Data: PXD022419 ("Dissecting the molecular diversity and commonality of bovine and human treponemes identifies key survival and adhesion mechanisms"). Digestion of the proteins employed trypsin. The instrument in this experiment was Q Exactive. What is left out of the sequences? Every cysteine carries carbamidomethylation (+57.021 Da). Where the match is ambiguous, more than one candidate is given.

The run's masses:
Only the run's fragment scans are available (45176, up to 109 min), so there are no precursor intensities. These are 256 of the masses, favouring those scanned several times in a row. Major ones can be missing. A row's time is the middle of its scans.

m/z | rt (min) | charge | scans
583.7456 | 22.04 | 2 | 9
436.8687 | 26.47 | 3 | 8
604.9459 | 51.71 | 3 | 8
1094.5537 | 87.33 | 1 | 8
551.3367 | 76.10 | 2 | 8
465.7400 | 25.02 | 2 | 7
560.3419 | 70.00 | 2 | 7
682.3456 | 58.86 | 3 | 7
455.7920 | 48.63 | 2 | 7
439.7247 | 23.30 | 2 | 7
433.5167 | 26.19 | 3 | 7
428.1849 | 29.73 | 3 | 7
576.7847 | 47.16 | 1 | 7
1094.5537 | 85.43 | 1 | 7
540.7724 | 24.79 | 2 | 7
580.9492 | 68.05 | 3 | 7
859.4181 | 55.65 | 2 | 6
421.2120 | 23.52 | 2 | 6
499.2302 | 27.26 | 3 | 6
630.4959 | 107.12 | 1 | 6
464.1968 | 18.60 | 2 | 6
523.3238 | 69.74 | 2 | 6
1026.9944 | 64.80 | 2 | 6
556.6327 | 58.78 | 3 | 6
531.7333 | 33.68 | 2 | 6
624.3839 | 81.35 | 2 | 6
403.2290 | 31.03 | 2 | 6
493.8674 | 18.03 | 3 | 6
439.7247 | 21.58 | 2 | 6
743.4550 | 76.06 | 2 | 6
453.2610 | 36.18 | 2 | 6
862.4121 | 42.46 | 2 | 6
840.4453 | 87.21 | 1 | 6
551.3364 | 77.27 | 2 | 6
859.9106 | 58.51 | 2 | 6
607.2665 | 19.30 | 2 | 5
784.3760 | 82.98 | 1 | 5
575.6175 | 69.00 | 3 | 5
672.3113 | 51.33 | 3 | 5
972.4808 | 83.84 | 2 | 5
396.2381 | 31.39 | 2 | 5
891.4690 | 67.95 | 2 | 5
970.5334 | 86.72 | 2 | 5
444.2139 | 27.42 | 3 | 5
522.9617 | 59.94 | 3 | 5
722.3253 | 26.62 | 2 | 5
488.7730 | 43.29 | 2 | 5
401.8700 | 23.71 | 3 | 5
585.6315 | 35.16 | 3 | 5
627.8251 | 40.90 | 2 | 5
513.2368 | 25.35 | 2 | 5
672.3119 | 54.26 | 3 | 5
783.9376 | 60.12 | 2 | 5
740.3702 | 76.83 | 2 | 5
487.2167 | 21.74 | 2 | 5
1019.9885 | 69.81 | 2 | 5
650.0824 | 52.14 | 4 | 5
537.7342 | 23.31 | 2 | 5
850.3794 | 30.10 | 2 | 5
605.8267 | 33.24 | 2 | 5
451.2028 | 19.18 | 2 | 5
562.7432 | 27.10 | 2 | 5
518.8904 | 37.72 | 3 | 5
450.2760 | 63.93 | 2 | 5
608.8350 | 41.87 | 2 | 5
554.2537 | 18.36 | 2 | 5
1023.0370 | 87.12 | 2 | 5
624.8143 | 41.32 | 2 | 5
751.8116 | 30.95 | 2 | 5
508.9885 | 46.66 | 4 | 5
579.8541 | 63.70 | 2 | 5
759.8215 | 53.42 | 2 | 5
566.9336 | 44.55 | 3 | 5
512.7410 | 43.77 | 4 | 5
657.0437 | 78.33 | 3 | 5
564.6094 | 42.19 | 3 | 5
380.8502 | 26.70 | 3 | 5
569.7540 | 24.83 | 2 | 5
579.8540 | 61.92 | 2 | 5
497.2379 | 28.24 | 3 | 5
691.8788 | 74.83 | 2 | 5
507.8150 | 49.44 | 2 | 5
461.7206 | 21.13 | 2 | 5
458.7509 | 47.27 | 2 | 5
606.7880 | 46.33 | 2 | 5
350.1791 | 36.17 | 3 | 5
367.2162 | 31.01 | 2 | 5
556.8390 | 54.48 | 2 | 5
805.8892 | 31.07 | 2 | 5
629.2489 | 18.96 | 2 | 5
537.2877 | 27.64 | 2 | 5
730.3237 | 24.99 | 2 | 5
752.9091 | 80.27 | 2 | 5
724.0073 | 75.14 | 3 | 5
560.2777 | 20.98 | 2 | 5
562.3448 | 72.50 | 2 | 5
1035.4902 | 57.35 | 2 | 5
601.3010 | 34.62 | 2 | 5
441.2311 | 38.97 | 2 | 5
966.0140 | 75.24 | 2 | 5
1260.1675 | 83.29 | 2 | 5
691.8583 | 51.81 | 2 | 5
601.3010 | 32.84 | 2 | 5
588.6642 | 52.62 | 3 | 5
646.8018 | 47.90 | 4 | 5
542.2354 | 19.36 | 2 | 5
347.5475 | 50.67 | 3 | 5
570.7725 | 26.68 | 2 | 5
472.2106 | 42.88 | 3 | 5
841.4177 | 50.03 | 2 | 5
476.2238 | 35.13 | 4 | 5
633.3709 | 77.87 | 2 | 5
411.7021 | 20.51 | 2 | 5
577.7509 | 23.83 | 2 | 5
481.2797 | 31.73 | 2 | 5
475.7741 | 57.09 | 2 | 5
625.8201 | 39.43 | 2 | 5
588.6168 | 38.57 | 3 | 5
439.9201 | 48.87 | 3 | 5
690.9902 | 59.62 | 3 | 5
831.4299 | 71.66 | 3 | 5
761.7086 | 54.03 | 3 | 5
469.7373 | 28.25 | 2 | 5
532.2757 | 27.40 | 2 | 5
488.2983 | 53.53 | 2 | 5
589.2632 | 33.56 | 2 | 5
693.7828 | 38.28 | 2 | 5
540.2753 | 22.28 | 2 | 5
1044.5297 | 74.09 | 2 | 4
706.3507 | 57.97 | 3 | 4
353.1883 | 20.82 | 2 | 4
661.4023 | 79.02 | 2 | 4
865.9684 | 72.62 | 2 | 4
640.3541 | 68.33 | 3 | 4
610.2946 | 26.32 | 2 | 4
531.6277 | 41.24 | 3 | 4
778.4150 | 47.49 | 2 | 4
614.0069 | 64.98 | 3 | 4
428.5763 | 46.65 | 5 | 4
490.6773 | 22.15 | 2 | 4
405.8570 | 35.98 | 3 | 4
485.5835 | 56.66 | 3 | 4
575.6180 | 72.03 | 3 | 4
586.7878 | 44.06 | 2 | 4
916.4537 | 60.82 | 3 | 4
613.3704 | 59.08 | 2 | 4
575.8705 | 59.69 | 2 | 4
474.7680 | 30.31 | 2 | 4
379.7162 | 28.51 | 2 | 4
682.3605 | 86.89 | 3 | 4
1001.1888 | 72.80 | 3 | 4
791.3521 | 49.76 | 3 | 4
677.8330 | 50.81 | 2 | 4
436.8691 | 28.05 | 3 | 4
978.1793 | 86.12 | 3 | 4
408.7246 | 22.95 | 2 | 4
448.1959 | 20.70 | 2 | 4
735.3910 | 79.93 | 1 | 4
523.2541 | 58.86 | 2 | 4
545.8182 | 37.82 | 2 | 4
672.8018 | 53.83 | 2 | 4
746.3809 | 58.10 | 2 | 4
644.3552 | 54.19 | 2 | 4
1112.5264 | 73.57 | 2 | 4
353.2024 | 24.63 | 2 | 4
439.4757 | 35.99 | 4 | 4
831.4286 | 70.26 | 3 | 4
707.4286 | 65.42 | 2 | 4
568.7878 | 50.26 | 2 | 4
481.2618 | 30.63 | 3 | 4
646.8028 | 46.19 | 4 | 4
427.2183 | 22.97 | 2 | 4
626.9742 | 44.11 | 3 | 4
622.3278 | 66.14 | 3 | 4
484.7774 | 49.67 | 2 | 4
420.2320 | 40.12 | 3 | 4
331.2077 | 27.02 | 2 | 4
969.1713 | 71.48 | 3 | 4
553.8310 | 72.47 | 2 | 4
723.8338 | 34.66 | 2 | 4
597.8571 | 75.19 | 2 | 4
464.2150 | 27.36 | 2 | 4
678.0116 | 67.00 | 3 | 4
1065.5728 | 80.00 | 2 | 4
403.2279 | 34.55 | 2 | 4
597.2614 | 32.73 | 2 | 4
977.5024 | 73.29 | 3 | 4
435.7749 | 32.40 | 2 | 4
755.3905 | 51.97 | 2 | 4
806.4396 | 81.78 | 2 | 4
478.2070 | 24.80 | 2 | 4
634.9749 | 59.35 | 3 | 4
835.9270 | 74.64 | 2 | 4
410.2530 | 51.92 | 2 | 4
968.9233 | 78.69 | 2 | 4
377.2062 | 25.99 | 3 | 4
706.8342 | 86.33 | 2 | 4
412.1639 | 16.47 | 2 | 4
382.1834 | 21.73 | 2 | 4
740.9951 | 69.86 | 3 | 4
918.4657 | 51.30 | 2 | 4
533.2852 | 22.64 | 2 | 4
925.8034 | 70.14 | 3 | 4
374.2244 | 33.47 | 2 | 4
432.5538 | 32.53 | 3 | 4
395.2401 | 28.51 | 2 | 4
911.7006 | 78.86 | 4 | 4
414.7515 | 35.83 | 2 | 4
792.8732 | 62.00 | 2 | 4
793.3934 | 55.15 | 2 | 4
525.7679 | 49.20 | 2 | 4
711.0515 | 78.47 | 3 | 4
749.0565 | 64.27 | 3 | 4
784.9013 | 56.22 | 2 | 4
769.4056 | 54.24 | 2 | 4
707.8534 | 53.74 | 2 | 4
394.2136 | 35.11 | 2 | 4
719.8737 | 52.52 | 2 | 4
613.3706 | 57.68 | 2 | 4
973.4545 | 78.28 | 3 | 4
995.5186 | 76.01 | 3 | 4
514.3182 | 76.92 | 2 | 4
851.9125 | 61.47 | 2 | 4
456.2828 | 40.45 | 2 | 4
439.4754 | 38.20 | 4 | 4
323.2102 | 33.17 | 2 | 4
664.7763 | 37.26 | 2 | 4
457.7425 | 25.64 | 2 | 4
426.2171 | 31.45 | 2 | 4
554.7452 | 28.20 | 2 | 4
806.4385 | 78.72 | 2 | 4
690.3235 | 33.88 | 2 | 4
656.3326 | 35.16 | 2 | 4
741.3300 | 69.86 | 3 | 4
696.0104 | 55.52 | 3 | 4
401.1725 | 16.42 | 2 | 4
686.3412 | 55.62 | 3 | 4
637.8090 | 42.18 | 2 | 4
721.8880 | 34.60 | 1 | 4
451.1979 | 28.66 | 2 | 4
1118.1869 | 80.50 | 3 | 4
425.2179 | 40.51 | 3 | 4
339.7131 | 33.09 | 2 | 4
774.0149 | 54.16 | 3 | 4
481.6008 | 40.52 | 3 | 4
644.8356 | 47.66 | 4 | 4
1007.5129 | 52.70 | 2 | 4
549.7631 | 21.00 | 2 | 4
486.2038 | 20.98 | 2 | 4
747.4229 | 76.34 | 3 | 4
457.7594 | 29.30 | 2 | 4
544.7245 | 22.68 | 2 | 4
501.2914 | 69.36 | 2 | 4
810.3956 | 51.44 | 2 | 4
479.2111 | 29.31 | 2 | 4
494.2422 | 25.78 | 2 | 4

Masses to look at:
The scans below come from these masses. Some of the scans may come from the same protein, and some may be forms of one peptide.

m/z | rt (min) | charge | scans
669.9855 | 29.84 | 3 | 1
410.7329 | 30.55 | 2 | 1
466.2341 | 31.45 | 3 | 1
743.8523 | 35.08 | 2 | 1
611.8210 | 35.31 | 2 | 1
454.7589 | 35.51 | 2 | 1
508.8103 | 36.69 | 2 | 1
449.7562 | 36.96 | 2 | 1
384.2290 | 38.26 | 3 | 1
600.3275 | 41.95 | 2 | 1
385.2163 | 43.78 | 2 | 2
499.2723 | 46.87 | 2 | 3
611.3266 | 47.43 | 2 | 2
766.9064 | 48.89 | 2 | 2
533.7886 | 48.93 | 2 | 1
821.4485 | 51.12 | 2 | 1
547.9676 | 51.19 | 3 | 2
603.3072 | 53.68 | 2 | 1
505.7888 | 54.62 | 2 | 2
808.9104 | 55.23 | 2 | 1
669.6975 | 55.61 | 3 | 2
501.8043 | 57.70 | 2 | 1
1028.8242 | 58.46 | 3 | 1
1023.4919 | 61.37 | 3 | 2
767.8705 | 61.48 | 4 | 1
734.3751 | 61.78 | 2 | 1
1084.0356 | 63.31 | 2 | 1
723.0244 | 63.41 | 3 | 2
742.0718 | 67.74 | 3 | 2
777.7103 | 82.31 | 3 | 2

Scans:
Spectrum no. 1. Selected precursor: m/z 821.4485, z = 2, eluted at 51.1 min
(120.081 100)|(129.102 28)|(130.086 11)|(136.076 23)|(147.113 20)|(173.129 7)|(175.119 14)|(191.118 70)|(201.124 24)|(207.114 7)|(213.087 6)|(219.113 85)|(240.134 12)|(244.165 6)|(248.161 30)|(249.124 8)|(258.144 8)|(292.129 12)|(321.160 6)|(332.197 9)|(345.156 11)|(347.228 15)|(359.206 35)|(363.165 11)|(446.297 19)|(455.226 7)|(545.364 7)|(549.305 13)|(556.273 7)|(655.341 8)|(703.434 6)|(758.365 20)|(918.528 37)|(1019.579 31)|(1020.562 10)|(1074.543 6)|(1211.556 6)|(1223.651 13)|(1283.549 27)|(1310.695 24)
Candidate peptides:
- AFISGFTGSAGTVVVTK	99%
Assigned peaks: immonium F 120.081; b2 219.113; a2 191.118; y10 918.528; y11 1019.579; y2 248.161; y1-18 129.102; y14 1310.695; int(IS) 201.124; y1 147.113; y4 446.297; y3 347.228; y13 1223.651; int(SGF) 292.129; int(ISG-18) 240.134; int(GFTG) 363.165; y1-17 130.086; b3 332.197; int(ISG) 258.144; int(FT) 249.124; y5 545.364; int(IS-28) 173.129; y7 703.434

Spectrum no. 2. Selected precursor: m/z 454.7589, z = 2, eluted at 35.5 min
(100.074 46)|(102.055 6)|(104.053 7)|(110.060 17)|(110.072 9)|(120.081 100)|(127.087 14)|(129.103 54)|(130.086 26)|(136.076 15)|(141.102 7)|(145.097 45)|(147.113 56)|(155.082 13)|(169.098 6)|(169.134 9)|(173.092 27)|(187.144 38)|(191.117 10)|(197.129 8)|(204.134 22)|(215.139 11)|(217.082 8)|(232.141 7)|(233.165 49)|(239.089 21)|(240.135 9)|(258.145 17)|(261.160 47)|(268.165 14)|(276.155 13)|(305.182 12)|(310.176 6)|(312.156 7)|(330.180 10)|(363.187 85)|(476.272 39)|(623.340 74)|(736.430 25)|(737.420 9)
Candidate peptides:
- ATLFISEK	99%
Assigned peaks: immonium F 120.081; y3 363.187; y5 623.340; y1 147.113; y1-18 129.103; int(LF-28) 233.165; int(LF) 261.160; a2 145.097; y4 476.272; int(TL-28) 187.144; b2 173.092; y1-17 130.086; y6 736.430; y2-18 258.145; b3-18 268.165; y2 276.155; b2-18 155.082; int(TL) 215.139; int(SE) 217.082; int(TL-18) 197.129; immonium E 102.055

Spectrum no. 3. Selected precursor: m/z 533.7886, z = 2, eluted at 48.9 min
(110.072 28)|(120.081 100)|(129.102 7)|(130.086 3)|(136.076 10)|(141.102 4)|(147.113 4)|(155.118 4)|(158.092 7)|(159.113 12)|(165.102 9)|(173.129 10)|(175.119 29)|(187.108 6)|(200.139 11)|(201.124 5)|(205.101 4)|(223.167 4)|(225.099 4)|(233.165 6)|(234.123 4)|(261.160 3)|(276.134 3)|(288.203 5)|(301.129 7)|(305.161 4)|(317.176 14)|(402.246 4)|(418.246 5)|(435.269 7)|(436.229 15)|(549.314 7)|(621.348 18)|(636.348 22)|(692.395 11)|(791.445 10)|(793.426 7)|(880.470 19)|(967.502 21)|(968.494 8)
Candidate peptides:
- VSSTAWFLR	99%
Assigned peaks: immonium F 120.081; y1 175.119; y8 967.502; y7 880.470; y4 621.348; a2 159.113; y5 692.395; y6 793.426; y3 435.269; y1-17 158.092; b2 187.108; int(FL-28) 233.165; y2 288.203; y3-17 418.246; int(FL) 261.160

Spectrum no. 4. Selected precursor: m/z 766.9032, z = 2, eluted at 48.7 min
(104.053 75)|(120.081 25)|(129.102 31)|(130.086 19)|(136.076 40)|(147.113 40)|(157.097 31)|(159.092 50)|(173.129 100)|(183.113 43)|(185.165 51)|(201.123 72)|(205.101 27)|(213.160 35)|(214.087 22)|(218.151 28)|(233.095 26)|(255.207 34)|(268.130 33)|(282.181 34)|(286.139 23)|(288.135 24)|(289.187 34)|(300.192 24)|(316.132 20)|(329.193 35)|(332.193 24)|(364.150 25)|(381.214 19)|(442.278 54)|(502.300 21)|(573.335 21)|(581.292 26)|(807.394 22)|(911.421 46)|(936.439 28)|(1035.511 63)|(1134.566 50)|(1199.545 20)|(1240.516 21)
Candidate peptides:
- SPTLVVEYSDIPGR	99%
Assigned peaks: y9 1035.511; y4 442.278; y10 1134.566; immonium Y 136.076; y3 329.193; b3-18 268.130; a2 157.097; y8 936.439; b3 286.139; y7 807.394; b4-18 381.214
Further peaks fit a co-eluting peptide: VLSINTESLAGINAK/2 at m/z 765.43, with y1 147.113; b2 213.160; y2 218.151; b3 300.192; y3 332.193; y5 502.300; y6 573.335

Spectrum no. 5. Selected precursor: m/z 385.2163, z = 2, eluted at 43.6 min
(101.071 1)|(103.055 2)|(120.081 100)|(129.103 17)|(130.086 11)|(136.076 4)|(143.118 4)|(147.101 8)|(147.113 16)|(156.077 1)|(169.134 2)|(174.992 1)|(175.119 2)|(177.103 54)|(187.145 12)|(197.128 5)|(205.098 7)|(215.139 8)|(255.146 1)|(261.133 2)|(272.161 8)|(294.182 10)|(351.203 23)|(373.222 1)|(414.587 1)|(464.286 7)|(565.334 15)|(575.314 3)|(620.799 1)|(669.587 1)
Candidate peptides:
- GFTLGFK	99%
Assigned peaks: immonium F 120.081; a2 177.103; y3 351.203; y1-18 129.103; y1 147.113; y5 565.334; int(TL-28) 187.145; y1-17 130.086; y2 294.182; int(TL) 215.139; int(TLG) 272.161; b2 205.098; y4 464.286; int(TL-18) 197.128

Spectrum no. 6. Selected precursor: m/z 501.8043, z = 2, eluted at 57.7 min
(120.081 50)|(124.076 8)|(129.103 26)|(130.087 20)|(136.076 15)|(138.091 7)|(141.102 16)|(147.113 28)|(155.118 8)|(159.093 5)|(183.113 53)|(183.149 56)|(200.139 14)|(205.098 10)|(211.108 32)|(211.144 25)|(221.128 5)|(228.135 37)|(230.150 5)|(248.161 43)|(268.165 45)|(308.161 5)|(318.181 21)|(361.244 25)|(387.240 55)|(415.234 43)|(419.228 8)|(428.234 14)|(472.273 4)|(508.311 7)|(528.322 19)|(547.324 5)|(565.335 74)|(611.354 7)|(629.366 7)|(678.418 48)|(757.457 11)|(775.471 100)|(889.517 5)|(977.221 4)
Candidate peptides:
- INPLGFLTK	99%
Assigned peaks: y7 775.471; y5 565.335; int(PL-28) 183.149; immonium F 120.081; y6 678.418; int(PLG) 268.165; y2 248.161; int(PLGF) 415.234; b2 228.135; b2-17 211.108; y1 147.113; y1-18 129.103; y3 361.244; int(PL) 211.144; int(LGF) 318.181; y1-17 130.087; int(PLGFL) 528.322; a2 200.139; y7-18 757.457; int(GF) 205.098; int(GFLT) 419.228; int(PLGFLT) 629.366; y4 508.311; y8 889.517; y5-18 547.324; b3-17 308.161; y2-18 230.150

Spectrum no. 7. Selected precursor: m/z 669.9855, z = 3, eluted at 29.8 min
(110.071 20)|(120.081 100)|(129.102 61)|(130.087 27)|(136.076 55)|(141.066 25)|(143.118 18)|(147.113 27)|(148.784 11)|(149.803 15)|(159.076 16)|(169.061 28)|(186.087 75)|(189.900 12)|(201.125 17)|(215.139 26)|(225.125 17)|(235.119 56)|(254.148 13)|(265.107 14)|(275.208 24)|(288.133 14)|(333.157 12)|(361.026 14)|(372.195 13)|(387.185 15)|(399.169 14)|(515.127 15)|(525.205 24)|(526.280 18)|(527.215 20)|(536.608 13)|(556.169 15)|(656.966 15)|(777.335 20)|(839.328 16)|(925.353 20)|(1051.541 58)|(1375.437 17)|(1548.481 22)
Candidate peptides:
- ANFTGSYTDPHINEADKK	90%
Assigned peaks: immonium F 120.081; b2 186.087; y1-18 129.102; int(PH) 235.119; immonium Y 136.076; b2-17 169.061; y1 147.113; y1-17 130.087; int(TG-18) 141.066; y2 275.208; immonium H 110.071; y9^2+ 526.280; int(TG) 159.076; b3 333.157

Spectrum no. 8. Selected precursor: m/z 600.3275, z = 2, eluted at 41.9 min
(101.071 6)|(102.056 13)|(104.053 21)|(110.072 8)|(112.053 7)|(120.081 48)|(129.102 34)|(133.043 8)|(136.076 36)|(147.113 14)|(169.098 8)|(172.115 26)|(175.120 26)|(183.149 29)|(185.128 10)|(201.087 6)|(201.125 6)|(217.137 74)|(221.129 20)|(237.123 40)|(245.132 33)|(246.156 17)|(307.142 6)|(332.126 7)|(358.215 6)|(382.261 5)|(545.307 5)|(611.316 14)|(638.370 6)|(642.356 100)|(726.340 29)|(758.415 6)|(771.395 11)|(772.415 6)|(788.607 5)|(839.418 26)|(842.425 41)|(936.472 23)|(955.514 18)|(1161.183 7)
Candidate peptides:
- MLLAEPAVEAR	99%
Assigned peaks: y6 642.356; a2 217.137; y8 842.425; b2 245.132; y1 175.120; b9-18 936.472; immonium M 104.053; y9 955.514; y2 246.156; immonium E 102.056; y7 771.395; int(LA) 185.128; int(PA) 169.098; b3 358.215; int(AE) 201.087; y5 545.307

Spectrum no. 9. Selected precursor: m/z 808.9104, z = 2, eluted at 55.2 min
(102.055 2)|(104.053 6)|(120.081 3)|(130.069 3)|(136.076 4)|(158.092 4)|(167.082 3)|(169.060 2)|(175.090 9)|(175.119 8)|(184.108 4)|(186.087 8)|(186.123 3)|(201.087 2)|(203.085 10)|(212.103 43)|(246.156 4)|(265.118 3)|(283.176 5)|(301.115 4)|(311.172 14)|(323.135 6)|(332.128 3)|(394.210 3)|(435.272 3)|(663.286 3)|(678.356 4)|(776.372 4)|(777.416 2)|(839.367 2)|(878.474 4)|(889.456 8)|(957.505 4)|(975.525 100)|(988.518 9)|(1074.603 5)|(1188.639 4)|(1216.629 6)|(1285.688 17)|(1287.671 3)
Candidate peptides:
- MAEPNVPTVNEFLR	99%
Assigned peaks: y8 975.525; int(PN) 212.103; y11 1285.688; int(PNV) 311.172; b2 203.085; a2 175.090; y1 175.119; immonium M 104.053; y9 1074.603; y1-17 158.092; int(PN-28) 184.108; y5 678.356; y10 1188.639; y7 878.474; immonium F 120.081; b3 332.128; y3 435.272; int(AE) 201.087; immonium E 102.055
Further peaks fit a co-eluting peptide: NADVDIVIIAACGER/2 at m/z 808.41, with b2 186.087; b3 301.115; y6 663.286; y7 776.372; y8 889.456; y9 988.518; y11 1216.629

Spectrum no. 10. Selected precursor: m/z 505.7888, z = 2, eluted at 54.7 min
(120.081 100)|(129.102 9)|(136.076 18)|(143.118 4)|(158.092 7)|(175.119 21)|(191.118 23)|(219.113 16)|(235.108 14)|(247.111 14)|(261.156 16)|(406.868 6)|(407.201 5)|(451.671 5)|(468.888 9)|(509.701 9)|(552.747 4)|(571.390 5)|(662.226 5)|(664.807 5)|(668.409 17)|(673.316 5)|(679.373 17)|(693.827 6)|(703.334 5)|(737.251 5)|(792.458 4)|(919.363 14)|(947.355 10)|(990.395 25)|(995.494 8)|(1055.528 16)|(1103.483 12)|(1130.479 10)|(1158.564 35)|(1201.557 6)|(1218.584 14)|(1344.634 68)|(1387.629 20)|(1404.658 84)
Candidate peptides:
- FALGFTLGGK	90%
Assigned peaks: immonium F 120.081; a2 191.118; y7 679.373; b2 219.113; y3 261.156; y1-18 129.102; y8 792.458

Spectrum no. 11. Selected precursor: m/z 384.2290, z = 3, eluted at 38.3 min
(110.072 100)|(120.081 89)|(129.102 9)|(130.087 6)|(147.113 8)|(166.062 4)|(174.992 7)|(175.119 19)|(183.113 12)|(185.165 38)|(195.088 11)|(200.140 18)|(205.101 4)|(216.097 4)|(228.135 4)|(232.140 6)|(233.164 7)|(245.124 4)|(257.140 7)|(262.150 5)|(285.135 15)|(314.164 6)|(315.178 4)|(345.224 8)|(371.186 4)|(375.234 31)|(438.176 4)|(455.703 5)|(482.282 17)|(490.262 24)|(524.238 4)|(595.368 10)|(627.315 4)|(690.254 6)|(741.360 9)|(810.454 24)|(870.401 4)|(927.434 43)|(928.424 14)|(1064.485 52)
Candidate peptides:
- INISQIHIGR	99%
Assigned peaks: immonium H 110.072; y7 810.454; y1 175.119; a2 200.140; y4 482.282; y5 595.368; y3 345.224; y2 232.140; b2 228.135
Further peaks fit a co-eluting peptide: LVLFHGENHDLSR/4 at m/z 384.95, with y2 262.150; y3 375.234; y4 490.262; y6 741.360; y7 870.401; y8 927.434; y9 1064.485

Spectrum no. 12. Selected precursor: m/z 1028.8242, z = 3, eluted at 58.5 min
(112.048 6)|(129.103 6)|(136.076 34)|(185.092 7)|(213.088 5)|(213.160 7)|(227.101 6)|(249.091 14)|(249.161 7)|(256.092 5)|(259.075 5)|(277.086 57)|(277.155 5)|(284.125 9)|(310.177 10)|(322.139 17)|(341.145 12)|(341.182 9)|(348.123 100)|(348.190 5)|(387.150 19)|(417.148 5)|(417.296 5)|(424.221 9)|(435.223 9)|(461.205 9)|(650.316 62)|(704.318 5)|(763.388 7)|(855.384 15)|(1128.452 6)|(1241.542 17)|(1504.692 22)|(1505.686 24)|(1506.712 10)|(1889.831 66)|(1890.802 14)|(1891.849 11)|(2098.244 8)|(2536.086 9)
Candidate peptides:
- M[+15.9949]EALSLSAYLVPSSDPHQSEYLPENYK	90%
Assigned peaks: b3 348.123; y5 650.316; b2 277.086; immonium Y 136.076; y12 isotope 1505.686; y12 1504.692; int(PSSD) 387.150; int(SAY) 322.139; a2 249.091; int(PEN) 341.145; y2 310.177; int(LSAY) 435.223; b4 461.205; y3 424.221; b3-64 284.125; int(PS) 185.092; int(YL-28) 249.161; y6 763.388; int(LV) 213.160; int(PE) 227.101; y1-18 129.103; int(YL) 277.155; y11^2+ 704.318; b2-64 213.088; b2-18 259.075; int(AYL) 348.190

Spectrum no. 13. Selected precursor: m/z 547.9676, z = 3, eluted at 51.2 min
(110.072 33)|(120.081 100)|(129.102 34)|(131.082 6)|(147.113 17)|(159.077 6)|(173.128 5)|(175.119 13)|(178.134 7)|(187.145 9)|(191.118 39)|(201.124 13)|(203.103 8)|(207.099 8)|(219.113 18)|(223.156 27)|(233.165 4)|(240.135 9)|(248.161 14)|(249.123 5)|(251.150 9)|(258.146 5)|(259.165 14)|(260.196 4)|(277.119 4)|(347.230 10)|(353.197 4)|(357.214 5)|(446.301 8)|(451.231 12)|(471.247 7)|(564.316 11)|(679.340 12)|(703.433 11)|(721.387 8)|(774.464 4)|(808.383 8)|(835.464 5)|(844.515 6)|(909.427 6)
The same neutral mass as scan 1, at another charge and at about the same time. Shared peaks include scan 1's b2, y1, y2, y3, y4 and y7.
Candidate peptides:
- AFISGFTGSAGTVVVTK	90%
Assigned peaks: immonium F 120.081; a2 191.118; y1-18 129.102; b2 219.113; y1 147.113; y2 248.161; int(IS) 201.124; y7 703.433; y3 347.230; int(ISG-18) 240.135; y4 446.301; int(TG) 159.077; int(TG-28) 131.082; int(FT) 249.123; int(ISG) 258.146; int(IS-28) 173.128; int(GTVV) 357.214; y8 774.464
Further peaks fit a co-eluting peptide: AKFEQMTEDLFER/3 at m/z 548.60, with y1 175.119; y3 451.231; y4 564.316; y5 679.340; y6 808.383; y7 909.427

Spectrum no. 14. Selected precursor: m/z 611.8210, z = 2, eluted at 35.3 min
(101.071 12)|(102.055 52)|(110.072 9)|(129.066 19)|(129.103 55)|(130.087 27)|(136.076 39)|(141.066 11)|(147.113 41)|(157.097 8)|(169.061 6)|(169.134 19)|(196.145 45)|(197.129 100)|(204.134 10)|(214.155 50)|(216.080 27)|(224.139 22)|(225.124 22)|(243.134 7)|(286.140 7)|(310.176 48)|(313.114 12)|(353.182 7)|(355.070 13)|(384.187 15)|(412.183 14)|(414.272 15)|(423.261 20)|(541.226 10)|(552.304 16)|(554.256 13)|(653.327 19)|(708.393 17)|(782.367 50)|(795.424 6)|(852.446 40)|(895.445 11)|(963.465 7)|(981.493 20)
Candidate peptides:
- QLEGSGVELYK	99%
Assigned peaks: y1-18 129.103; immonium E 102.055; b8-18 782.367; a2 214.155; y2 310.176; y1 147.113; y8 852.446; immonium Y 136.076; y1-17 130.087; b2-18 224.139; b2-17 225.124; y9 981.493; y3 423.261; b7-18 653.327; y6 708.393; y4 552.304; b6-18 554.256; a1 101.071; b9-18 895.445; int(GV) 157.097; b3-18 353.182; int(GVE) 286.140; int(LE) 243.134; y7 795.424

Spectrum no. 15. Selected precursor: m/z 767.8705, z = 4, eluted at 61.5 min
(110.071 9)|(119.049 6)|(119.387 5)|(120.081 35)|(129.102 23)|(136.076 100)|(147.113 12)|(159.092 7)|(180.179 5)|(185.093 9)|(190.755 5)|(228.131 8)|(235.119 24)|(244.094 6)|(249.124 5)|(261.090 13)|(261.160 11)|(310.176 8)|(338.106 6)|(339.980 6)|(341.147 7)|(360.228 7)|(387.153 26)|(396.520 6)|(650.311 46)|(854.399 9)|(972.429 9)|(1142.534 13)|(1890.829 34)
Against scan 12, the neutral mass is about 16.00 Da lighter. Shared peaks include scan 12's y2 and y5. Moved by the same mass: that scan's b2 to 261.090.
Candidate peptides:
- MEALSLSAYLVPSSDPHQSEYLPENYK	60%
- another sequence or form	40%
Assigned peaks: immonium Y 136.076; y5 650.311; y16 1890.829; int(PSSD) 387.153; int(PH) 235.119; y1-18 129.102; b2 261.090; y9 1142.534; y1 147.113; int(PS) 185.093; immonium H 110.071; y2 310.176; int(PEN) 341.147; int(EN) 244.094

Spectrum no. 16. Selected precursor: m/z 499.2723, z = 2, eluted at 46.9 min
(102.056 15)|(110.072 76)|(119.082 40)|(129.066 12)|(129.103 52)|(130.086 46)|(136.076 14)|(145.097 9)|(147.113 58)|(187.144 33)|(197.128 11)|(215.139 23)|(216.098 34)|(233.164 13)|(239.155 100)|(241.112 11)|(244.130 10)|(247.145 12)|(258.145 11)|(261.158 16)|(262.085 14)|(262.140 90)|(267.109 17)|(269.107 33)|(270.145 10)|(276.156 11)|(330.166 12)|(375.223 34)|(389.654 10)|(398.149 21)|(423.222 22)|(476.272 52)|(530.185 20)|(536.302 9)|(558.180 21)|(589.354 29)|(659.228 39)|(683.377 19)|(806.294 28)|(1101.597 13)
Candidate peptides:
- TNVFLFEK	99%
Assigned peaks: y1 147.113; y1-18 129.103; y1-17 130.086; b2 216.098; y3 423.222; y5 683.377; immonium E 102.056; y2 276.156; y2-18 258.145
Further peaks fit a co-eluting peptide: TCMHEFVLTLDK/3 at m/z 498.58, with b2 262.085; y2 262.140; y3 375.223; y4 476.272; b4 530.185; y5 589.354; b5 659.228; b6 806.294; y9 1101.597

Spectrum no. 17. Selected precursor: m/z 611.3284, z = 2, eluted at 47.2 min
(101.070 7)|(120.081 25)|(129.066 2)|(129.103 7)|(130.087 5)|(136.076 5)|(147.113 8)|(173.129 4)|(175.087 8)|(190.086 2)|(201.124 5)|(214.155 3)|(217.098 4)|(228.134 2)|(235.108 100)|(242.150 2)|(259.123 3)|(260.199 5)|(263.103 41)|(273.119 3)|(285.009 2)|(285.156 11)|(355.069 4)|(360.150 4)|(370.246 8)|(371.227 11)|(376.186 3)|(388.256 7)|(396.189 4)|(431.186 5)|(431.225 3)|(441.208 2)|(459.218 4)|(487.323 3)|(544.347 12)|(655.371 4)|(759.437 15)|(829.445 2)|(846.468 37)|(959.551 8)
Candidate peptides:
- DFLSSQGVQIK	99%
Assigned peaks: a2 235.108; b2 263.103; y8 846.468; immonium F 120.081; y7 759.437; y5 544.347; y3-17 371.227; int(QGV) 285.156; y1 147.113; y9 959.551; y3-18 370.246; y1-18 129.103; immonium Q 101.070; y3 388.256; y1-17 130.087; y2 260.199; int(LS) 201.124; int(SSQG) 360.150; int(LS-28) 173.129; b3 376.186; y4 487.323; int(SQG) 273.119; int(QI-28) 214.155; y8-17 829.445; int(QI) 242.150; int(VQ) 228.134

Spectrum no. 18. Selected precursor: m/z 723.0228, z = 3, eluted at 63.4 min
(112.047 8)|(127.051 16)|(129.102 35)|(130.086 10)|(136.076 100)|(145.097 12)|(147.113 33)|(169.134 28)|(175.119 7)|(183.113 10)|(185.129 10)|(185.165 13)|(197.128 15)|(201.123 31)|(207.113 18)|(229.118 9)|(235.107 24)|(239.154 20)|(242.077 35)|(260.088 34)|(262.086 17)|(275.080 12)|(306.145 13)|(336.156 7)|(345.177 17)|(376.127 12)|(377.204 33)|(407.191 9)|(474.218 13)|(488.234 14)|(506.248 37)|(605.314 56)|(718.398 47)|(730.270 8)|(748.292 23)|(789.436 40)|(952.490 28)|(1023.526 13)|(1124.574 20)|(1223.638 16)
Candidate peptides:
- GSDITCNPVVTAYAIVETEK	99%
Assigned peaks: immonium Y 136.076; y5 605.314; y6 718.398; y7 789.436; y4 506.248; b3-18 242.077; y1-18 129.102; b3 260.088; y1 147.113; y3 377.204; int(VT) 201.123; y8 952.490; int(PV-28) 169.134; int(AY) 235.107; b7 748.292; y10 1124.574; int(AY-28) 207.113; int(TC) 262.086; y11 1223.638; b2-18 127.051; int(PV) 197.128; y4-18 488.234; y9 1023.526; int(AYA) 306.145; b5 474.218; int(TCN) 376.127; int(CN) 275.080; y1-17 130.086; int(VT-18) 183.113; int(AI) 185.129; int(DI) 229.118; int(TAYA) 407.191; int(TAY) 336.156

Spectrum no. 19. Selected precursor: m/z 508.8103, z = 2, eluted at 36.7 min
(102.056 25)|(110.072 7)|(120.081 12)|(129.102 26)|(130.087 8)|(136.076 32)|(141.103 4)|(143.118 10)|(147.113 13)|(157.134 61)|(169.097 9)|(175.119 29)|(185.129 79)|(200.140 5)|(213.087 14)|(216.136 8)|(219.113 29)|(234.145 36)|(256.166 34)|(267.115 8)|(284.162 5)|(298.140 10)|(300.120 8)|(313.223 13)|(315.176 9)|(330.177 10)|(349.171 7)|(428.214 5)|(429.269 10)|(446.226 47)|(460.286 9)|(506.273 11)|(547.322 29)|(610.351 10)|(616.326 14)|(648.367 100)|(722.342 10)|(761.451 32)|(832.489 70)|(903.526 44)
Candidate peptides:
- IAAITSITAR	99%
Assigned peaks: y6 648.367; b2 185.129; y8 832.489; a2 157.134; y9 903.526; b3 256.166; y7 761.451; y5 547.322; y1 175.119; y3-17 330.177; y4 460.286

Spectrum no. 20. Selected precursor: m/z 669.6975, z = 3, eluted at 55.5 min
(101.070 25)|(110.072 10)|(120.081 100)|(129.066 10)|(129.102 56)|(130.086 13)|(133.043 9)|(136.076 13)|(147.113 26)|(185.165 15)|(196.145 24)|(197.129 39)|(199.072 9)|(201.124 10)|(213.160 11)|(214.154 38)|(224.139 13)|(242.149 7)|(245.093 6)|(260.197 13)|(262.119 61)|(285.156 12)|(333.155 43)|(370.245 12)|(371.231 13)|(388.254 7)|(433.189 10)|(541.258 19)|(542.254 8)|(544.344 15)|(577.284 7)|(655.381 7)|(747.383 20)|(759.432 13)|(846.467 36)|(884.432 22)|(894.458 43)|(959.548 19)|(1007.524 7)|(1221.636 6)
Against scan 17, this peptide measures about 785.43 Da heavier. The peaks in common include that scan's y1, y2, y3, y5, y7, y8 and y9.
Candidate peptides:
- QLTSEVKDFLSSQGVQIK	99%
Assigned peaks: immonium F 120.081; y1-18 129.102; a2 214.154; y8 846.467; y1 147.113; a1 101.070; b8-17 884.432; b5-18 541.258; y9 959.548; y5 544.344; y2 260.197; y3-17 371.231; b2-18 224.139; y7 759.432; y1-17 130.086; y3-18 370.245; int(QGV) 285.156; int(LS) 201.124; b2 242.149; y3 388.254; y6-17 655.381; y11 1221.636
Further peaks fit a co-eluting peptide: FNAIFGLSDEVK/2 at m/z 670.35, with b2 262.119; b3 333.155; y5 577.284; y7 747.383; y8 894.458

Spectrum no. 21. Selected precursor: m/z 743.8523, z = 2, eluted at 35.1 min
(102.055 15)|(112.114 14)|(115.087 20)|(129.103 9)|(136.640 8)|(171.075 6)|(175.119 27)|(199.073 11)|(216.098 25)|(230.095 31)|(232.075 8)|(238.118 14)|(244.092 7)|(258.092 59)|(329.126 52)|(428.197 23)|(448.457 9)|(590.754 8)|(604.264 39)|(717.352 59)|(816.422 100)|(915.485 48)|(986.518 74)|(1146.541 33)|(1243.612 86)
Candidate peptides:
- NEPCAVVLGNEER	99%
Assigned peaks: y7 816.422; y11 1243.612; y9 986.518; y6 717.352; int(PC) 258.092; int(PCA) 329.126; y8 915.485; y5 604.264; y10 1146.541; int(PC-28) 230.095; y1 175.119; a2 216.098; int(PCAV) 428.197; immonium E 102.055; int(CA) 232.075; b2 244.092

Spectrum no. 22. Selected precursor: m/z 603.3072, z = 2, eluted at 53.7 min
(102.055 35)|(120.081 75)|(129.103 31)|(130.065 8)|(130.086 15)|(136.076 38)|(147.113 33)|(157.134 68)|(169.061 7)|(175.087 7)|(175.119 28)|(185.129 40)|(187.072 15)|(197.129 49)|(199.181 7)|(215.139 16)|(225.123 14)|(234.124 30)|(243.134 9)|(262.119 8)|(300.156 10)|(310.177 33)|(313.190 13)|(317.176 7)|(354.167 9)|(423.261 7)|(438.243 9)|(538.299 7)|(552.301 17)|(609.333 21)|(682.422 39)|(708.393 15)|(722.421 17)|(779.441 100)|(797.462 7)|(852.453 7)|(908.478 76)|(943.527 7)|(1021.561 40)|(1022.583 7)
Compared with scan 14, the neutral mass is about 17.03 Da lighter. Shared peaks include that scan's y1, y2, y3, y4, y6 and y8.
Candidate peptides:
- [-17.0265]-QLEGSGVELYK	99%
Assigned peaks: a2 197.129; immonium Y 136.076; immonium E 102.055; y1 147.113; y2 310.177; y1-18 129.103; y4 552.301; y1-17 130.086; y6 708.393; b2 225.123; int(LEG) 300.156; b3 354.167; y3 423.261; y8 852.453
Further peaks fit a co-eluting peptide: AIIEGLAYSLR/2 at m/z 603.35, with y1 175.119; b2 185.129; y4 538.299; y5 609.333; y6 722.421; y7 779.441

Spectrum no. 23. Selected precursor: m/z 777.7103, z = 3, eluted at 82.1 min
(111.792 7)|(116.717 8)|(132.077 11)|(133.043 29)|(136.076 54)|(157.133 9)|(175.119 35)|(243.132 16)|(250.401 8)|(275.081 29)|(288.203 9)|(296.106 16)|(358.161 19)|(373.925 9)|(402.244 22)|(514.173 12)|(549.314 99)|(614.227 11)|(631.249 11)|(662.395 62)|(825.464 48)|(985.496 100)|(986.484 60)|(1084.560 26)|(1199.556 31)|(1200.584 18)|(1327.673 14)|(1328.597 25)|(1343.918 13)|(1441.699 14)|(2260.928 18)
Candidate peptides:
- NCSSTVIGALEDVCYLFNIR	99%
Assigned peaks: y7 985.496; y4 549.314; y5 662.395; immonium Y 136.076; y6 825.464; y1 175.119; b2 275.081; immonium C(cam) 133.043; y8 1084.560; b13-18 1328.597; y3 402.244; int(LED) 358.161; int(LE) 243.132; y11 1441.699; b6-18 631.249; y2 288.203

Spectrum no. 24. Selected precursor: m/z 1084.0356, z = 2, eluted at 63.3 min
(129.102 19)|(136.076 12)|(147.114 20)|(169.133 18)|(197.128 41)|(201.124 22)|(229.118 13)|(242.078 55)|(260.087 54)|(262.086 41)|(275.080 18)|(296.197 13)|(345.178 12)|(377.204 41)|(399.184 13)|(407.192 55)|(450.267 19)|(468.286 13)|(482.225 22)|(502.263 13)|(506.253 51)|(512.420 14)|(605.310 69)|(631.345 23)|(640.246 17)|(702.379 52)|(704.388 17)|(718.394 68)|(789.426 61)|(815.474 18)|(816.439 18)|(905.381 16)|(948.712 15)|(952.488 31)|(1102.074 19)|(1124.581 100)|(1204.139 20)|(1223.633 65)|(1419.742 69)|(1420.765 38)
Same neutral mass as scan 18, at another charge and at about the same time. Recurring here: scan 18's y3, y4, y5, y6, y7, y8, y10 and y11.
Candidate peptides:
- GSDITCNPVVTAYAIVETEK	99%
Assigned peaks: y10 1124.581; y5 605.310; y6 718.394; y11 1223.633; y7 789.426; b3-18 242.078; int(TAYA) 407.192; b3 260.087; y4 506.253; int(TC) 262.086; y3 377.204; int(PV) 197.128; y8 952.488; int(PVVTAY) 631.345; int(VT) 201.124; y1 147.114; y1-18 129.102; int(PV-28) 169.133; int(CN) 275.080; int(DI) 229.118; int(PVV) 296.197; immonium Y 136.076

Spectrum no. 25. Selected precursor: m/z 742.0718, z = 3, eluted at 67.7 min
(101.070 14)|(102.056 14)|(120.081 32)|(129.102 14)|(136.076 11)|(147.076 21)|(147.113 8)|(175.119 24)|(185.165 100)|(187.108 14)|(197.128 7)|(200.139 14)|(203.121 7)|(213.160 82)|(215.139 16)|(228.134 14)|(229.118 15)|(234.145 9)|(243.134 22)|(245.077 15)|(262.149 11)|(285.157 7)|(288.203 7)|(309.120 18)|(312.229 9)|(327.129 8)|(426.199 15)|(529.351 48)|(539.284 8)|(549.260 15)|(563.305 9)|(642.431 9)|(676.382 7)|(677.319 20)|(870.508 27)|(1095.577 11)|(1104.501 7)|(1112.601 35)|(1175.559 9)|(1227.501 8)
Candidate peptides:
- EGASVLVLDEVGNANNLGAIIR	90%
Assigned peaks: y5 529.351; b11 1112.601; y8 870.508; y1 175.119; b5-18 426.199; a1 102.056; y11-17 1095.577; y6 642.431; int(VLV) 312.229; b6-18 539.284; b4-18 327.129; int(NLG) 285.157; y2 288.203

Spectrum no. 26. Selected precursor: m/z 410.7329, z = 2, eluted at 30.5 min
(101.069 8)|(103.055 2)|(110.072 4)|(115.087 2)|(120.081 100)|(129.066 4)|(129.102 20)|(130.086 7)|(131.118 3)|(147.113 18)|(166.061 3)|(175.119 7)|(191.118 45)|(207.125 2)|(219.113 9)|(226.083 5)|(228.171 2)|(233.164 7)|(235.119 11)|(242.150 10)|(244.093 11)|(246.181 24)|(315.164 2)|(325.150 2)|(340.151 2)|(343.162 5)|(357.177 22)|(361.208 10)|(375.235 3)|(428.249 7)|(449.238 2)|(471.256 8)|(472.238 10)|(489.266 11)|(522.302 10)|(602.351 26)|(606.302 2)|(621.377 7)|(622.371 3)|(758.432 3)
Candidate peptides:
- AFIQDVK	99%
Assigned peaks: immonium F 120.081; a2 191.118; y5 602.351; y2 246.181; int(IQD) 357.177; y1-18 129.102; y1 147.113; y4 489.266; y4-17 472.238; y3 361.208; int(IQ) 242.150; b2 219.113; y4-18 471.256; y1-17 130.086; int(QDV) 343.162; y2-18 228.171
Further peaks fit a co-eluting peptide: GADKPHVFTVR/3 at m/z 409.56, with b2 129.066; y1 175.119; b3 244.093; y3 375.235; y4 522.302; b6 606.302; y6 758.432

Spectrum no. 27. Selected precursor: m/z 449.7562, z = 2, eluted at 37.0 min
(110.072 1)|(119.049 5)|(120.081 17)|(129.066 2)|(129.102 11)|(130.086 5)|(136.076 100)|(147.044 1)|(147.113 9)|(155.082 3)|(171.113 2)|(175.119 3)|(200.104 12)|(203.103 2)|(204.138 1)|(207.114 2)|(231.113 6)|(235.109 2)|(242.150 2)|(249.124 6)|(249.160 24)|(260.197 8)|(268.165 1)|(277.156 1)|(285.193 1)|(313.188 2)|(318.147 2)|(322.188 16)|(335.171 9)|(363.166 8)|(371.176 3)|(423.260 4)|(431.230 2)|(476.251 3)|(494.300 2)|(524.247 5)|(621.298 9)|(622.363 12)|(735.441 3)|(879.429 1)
Candidate peptides:
- YLGAAYIK	99%
Assigned peaks: immonium Y 136.076; a2 249.160; y6 622.363; int(GAA) 200.104; y1-18 129.102; b6-18 621.298; y1 147.113; int(GAAY) 363.166; y2 260.197; y1-17 130.086; y3 423.260; b5 476.251; y7 735.441; int(AY-28) 207.114; y4 494.300; int(GA) 129.066; int(LG) 171.113; int(LGA) 242.150; int(AY) 235.109; int(LGAA) 313.188; b2 277.156

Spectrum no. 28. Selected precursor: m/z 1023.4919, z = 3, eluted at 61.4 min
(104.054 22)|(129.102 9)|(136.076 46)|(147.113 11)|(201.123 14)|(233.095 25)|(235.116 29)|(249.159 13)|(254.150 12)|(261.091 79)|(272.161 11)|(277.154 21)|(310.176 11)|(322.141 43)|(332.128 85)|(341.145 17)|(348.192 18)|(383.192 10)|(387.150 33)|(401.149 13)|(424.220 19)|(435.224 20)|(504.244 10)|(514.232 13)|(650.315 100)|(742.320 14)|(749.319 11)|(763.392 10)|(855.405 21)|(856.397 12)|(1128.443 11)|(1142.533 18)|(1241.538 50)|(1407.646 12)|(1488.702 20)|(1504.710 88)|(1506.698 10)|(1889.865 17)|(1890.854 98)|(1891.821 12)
Relative to scan 12, this peptide measures about 16.00 Da lighter. Recurring here: that scan's y2, y3, y5, y6 and y12. Moved by the same mass: that scan's b2 to 261.091, b3 to 332.128.
Candidate peptides:
- MEALSLSAYLVPSSDPHQSEYLPENYK	90%
Assigned peaks: y5 650.315; y16 1890.854; y12 1504.710; b3 332.128; b2 261.091; immonium Y 136.076; int(SAY) 322.141; int(PSSD) 387.150; a2 233.095; immonium M 104.054; int(YL) 277.154; int(LSAY) 435.224; y3 424.220; y9 1142.533; int(AYL) 348.192; int(PEN) 341.145; int(PHQSEY) 742.320; int(LS) 201.123; b5-18 514.232; int(YL-28) 249.159; y11 1407.646; int(ALS-18) 254.150; int(ALS) 272.161; y2 310.176; y1 147.113; y6 763.392; y1-18 129.102

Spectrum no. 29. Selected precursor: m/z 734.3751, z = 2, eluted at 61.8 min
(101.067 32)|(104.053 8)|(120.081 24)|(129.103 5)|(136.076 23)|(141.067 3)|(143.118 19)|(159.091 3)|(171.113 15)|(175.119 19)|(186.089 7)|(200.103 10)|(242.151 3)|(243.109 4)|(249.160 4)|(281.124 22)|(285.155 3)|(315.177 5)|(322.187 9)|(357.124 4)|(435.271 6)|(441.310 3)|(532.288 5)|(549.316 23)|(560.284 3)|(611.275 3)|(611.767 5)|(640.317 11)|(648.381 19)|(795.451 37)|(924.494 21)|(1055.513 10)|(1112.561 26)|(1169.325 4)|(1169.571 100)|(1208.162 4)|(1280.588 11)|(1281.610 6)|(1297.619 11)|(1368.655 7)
Candidate peptides:
- VAQGGMEFVNLFR	99%
Assigned peaks: y10 1169.571; y6 795.451; y9 1112.561; immonium F 120.081; y4 549.316; y7 924.494; a2 143.118; y5 648.381; y1 175.119; b2 171.113; y11-18^2+ 640.317; y11 1297.619; int(AQ) 200.103; y2 322.187; immonium M 104.053; int(QG) 186.089; y12 1368.655; y3 435.271; y4-17 532.288; int(QGG) 243.109

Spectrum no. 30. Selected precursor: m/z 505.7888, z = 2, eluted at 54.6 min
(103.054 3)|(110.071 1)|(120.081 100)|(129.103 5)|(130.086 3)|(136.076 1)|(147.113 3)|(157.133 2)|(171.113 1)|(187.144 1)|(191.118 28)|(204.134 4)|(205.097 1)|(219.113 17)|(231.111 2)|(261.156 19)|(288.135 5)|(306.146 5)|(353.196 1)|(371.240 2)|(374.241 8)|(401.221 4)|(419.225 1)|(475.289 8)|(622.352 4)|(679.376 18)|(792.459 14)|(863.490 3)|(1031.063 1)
Same precursor as scan 10 and at about the same time. The peaks in common include that scan's b2, y3, y7 and y8.
Candidate peptides:
- FALGFTLGGK	99%
Assigned peaks: immonium F 120.081; a2 191.118; y3 261.156; y7 679.376; b2 219.113; y8 792.459; y4 374.241; y5 475.289; int(GFT) 306.146; y1-18 129.103; int(GFT-18) 288.135; y6 622.352; y2 204.134; y1 147.113; y9 863.490; y1-17 130.086; int(LGFT) 419.225; int(GF) 205.097; int(LG) 171.113

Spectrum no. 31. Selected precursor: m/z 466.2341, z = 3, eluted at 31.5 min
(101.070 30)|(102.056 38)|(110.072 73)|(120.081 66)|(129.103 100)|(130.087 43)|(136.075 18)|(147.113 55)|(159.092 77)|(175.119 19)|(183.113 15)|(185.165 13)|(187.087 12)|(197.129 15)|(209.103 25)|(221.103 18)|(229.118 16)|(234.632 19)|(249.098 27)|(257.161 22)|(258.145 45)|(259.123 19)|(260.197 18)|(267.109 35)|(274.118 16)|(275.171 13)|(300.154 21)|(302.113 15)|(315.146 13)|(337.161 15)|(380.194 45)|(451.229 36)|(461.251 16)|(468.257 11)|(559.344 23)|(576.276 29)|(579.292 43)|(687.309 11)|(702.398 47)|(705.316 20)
Candidate peptides:
- LEHAQIEDWQK	99%
Assigned peaks: y1-18 129.103; immonium W 159.092; immonium H 110.072; y1 147.113; y2-17 258.145; b3 380.194; b5 579.292; y1-17 130.087; immonium E 102.056; b4 451.229; int(EH) 267.109; immonium Q 101.070; y4 576.276; int(EH-18) 249.098; int(HA) 209.103; y2-18 257.161; y5 705.316; int(DW-28) 274.118; y3 461.251; int(DW) 302.113; int(HAQ) 337.161; y2 275.171; int(WQ) 315.146; y5-18 687.309

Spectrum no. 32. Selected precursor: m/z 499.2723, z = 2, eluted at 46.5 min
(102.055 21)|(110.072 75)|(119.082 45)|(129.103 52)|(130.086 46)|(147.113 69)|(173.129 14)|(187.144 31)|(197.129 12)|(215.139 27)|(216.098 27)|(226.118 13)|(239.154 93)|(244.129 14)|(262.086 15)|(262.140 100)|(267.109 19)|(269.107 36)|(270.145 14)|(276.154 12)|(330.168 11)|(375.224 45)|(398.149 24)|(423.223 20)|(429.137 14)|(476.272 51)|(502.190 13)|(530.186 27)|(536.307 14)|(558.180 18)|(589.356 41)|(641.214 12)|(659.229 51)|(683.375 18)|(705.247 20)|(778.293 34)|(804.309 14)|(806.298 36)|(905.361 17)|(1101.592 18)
The same precursor as scan 16 and at about the same time. Shared peaks include scan 16's b2, y1, y2, y3 and y5.
Candidate peptides:
- TNVFLFEK	99%
Assigned peaks: y1 147.113; y1-18 129.103; y1-17 130.086; b2 216.098; immonium E 102.055; y3 423.223; y5 683.375; y4 536.307; y2 276.154
Further peaks fit a co-eluting peptide: TCMHEFVLTLDK/3 at m/z 498.58, with b2 262.086; y2 262.140; y3 375.224; y4 476.272; b4 530.186; y5 589.356; b5 659.229; b6 806.298; b7 905.361; y9 1101.592

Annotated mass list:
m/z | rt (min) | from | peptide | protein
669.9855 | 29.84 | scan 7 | ANFTGSYTDPHINEADKK | Outer membrane protein beta-barrel domain-containing protein (S5ZYJ0)
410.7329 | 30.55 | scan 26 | AFIQDVK | Peptidase, M24 (S6A0D7)
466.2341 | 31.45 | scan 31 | LEHAQIEDWQK | RNA methyltransferase (S6A7Z0)
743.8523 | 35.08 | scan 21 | NEPCAVVLGNEER | RNA methyltransferase (S6A7Z0)
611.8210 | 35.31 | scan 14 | QLEGSGVELYK | Peptidase, M24 (S6A0D7)
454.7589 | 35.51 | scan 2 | ATLFISEK | Peptidase, M24 (S6A0D7)
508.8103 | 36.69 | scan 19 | IAAITSITAR | sdhB
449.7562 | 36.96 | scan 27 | YLGAAYIK | Outer membrane protein beta-barrel domain-containing protein (S5ZYJ0)
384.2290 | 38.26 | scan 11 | INISQIHIGR | sdhB
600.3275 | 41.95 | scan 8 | MLLAEPAVEAR | sdhB
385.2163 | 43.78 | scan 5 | GFTLGFK | Outer membrane protein beta-barrel domain-containing protein (S5ZYJ0)
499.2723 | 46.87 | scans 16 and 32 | TNVFLFEK | Peptidase, M24 (S6A0D7)
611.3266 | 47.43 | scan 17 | DFLSSQGVQIK | Peptidase, M24 (S6A0D7)
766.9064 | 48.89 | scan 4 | SPTLVVEYSDIPGR | sdhB
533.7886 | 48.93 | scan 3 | VSSTAWFLR | RNA methyltransferase (S6A7Z0)
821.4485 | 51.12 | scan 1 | AFISGFTGSAGTVVVTK | Peptidase, M24 (S6A0D7)
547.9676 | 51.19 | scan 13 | AFISGFTGSAGTVVVTK | Peptidase, M24 (S6A0D7)
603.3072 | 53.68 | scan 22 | [-17.0265]-QLEGSGVELYK | Peptidase, M24 (S6A0D7)
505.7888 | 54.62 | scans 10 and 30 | FALGFTLGGK | Outer membrane protein beta-barrel domain-containing protein (S5ZYJ0)
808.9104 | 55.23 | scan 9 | MAEPNVPTVNEFLR | Peptidase, M24 (S6A0D7)
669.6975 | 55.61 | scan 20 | QLTSEVKDFLSSQGVQIK | Peptidase, M24 (S6A0D7)
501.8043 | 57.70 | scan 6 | INPLGFLTK | Outer membrane protein beta-barrel domain-containing protein (S5ZYJ0)
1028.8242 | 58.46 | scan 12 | M[+15.9949]EALSLSAYLVPSSDPHQSEYLPENYK | Peptidase, M24 (S6A0D7)
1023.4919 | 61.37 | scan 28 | MEALSLSAYLVPSSDPHQSEYLPENYK | Peptidase, M24 (S6A0D7)
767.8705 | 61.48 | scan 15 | MEALSLSAYLVPSSDPHQSEYLPENYK (uncertain) | Peptidase, M24 (S6A0D7), if the peptide is right
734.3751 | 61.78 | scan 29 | VAQGGMEFVNLFR | RNA methyltransferase (S6A7Z0)
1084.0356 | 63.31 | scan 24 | GSDITCNPVVTAYAIVETEK | Peptidase, M24 (S6A0D7)
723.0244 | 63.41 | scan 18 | GSDITCNPVVTAYAIVETEK | Peptidase, M24 (S6A0D7)
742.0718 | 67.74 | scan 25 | EGASVLVLDEVGNANNLGAIIR | RNA methyltransferase (S6A7Z0)
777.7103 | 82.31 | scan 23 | NCSSTVIGALEDVCYLFNIR | Peptidase, M24 (S6A0D7)

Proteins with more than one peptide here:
- Scans 1, 2, 9, 12, 13, 14, 16, 17, 18, 20, 22, 23, 24, 26, 28 and 32: 11 peptides of Peptidase, M24 (TPE_1651, S6A0D7, Treponema pedis). These scans cover residues 18-44, 47-63, 81-105, 160-166, 187-252 and 275-282 of its 589 residues. Scan 15 may belong here too.
- Scans 3, 21, 25, 29 and 31: 5 peptides of RNA methyltransferase (TPE_0423, S6A7Z0, Treponema pedis). These scans cover residues 87-119, 147-168 and 197-209 of its 252 residues.
- Scans 4, 8, 11 and 19: 4 peptides of L-serine dehydratase (sdhB, S5ZXI8, Treponema pedis). These scans cover residues 31-41, 144-167 and 170-179 of its 220 residues.
- Scans 5, 6, 7, 10, 27 and 30: 5 peptides of Outer membrane protein beta-barrel domain-containing protein (TPE_0627, S5ZYJ0, Treponema pedis). These scans cover residues 26-58, 146-155 and 203-211 of its 293 residues.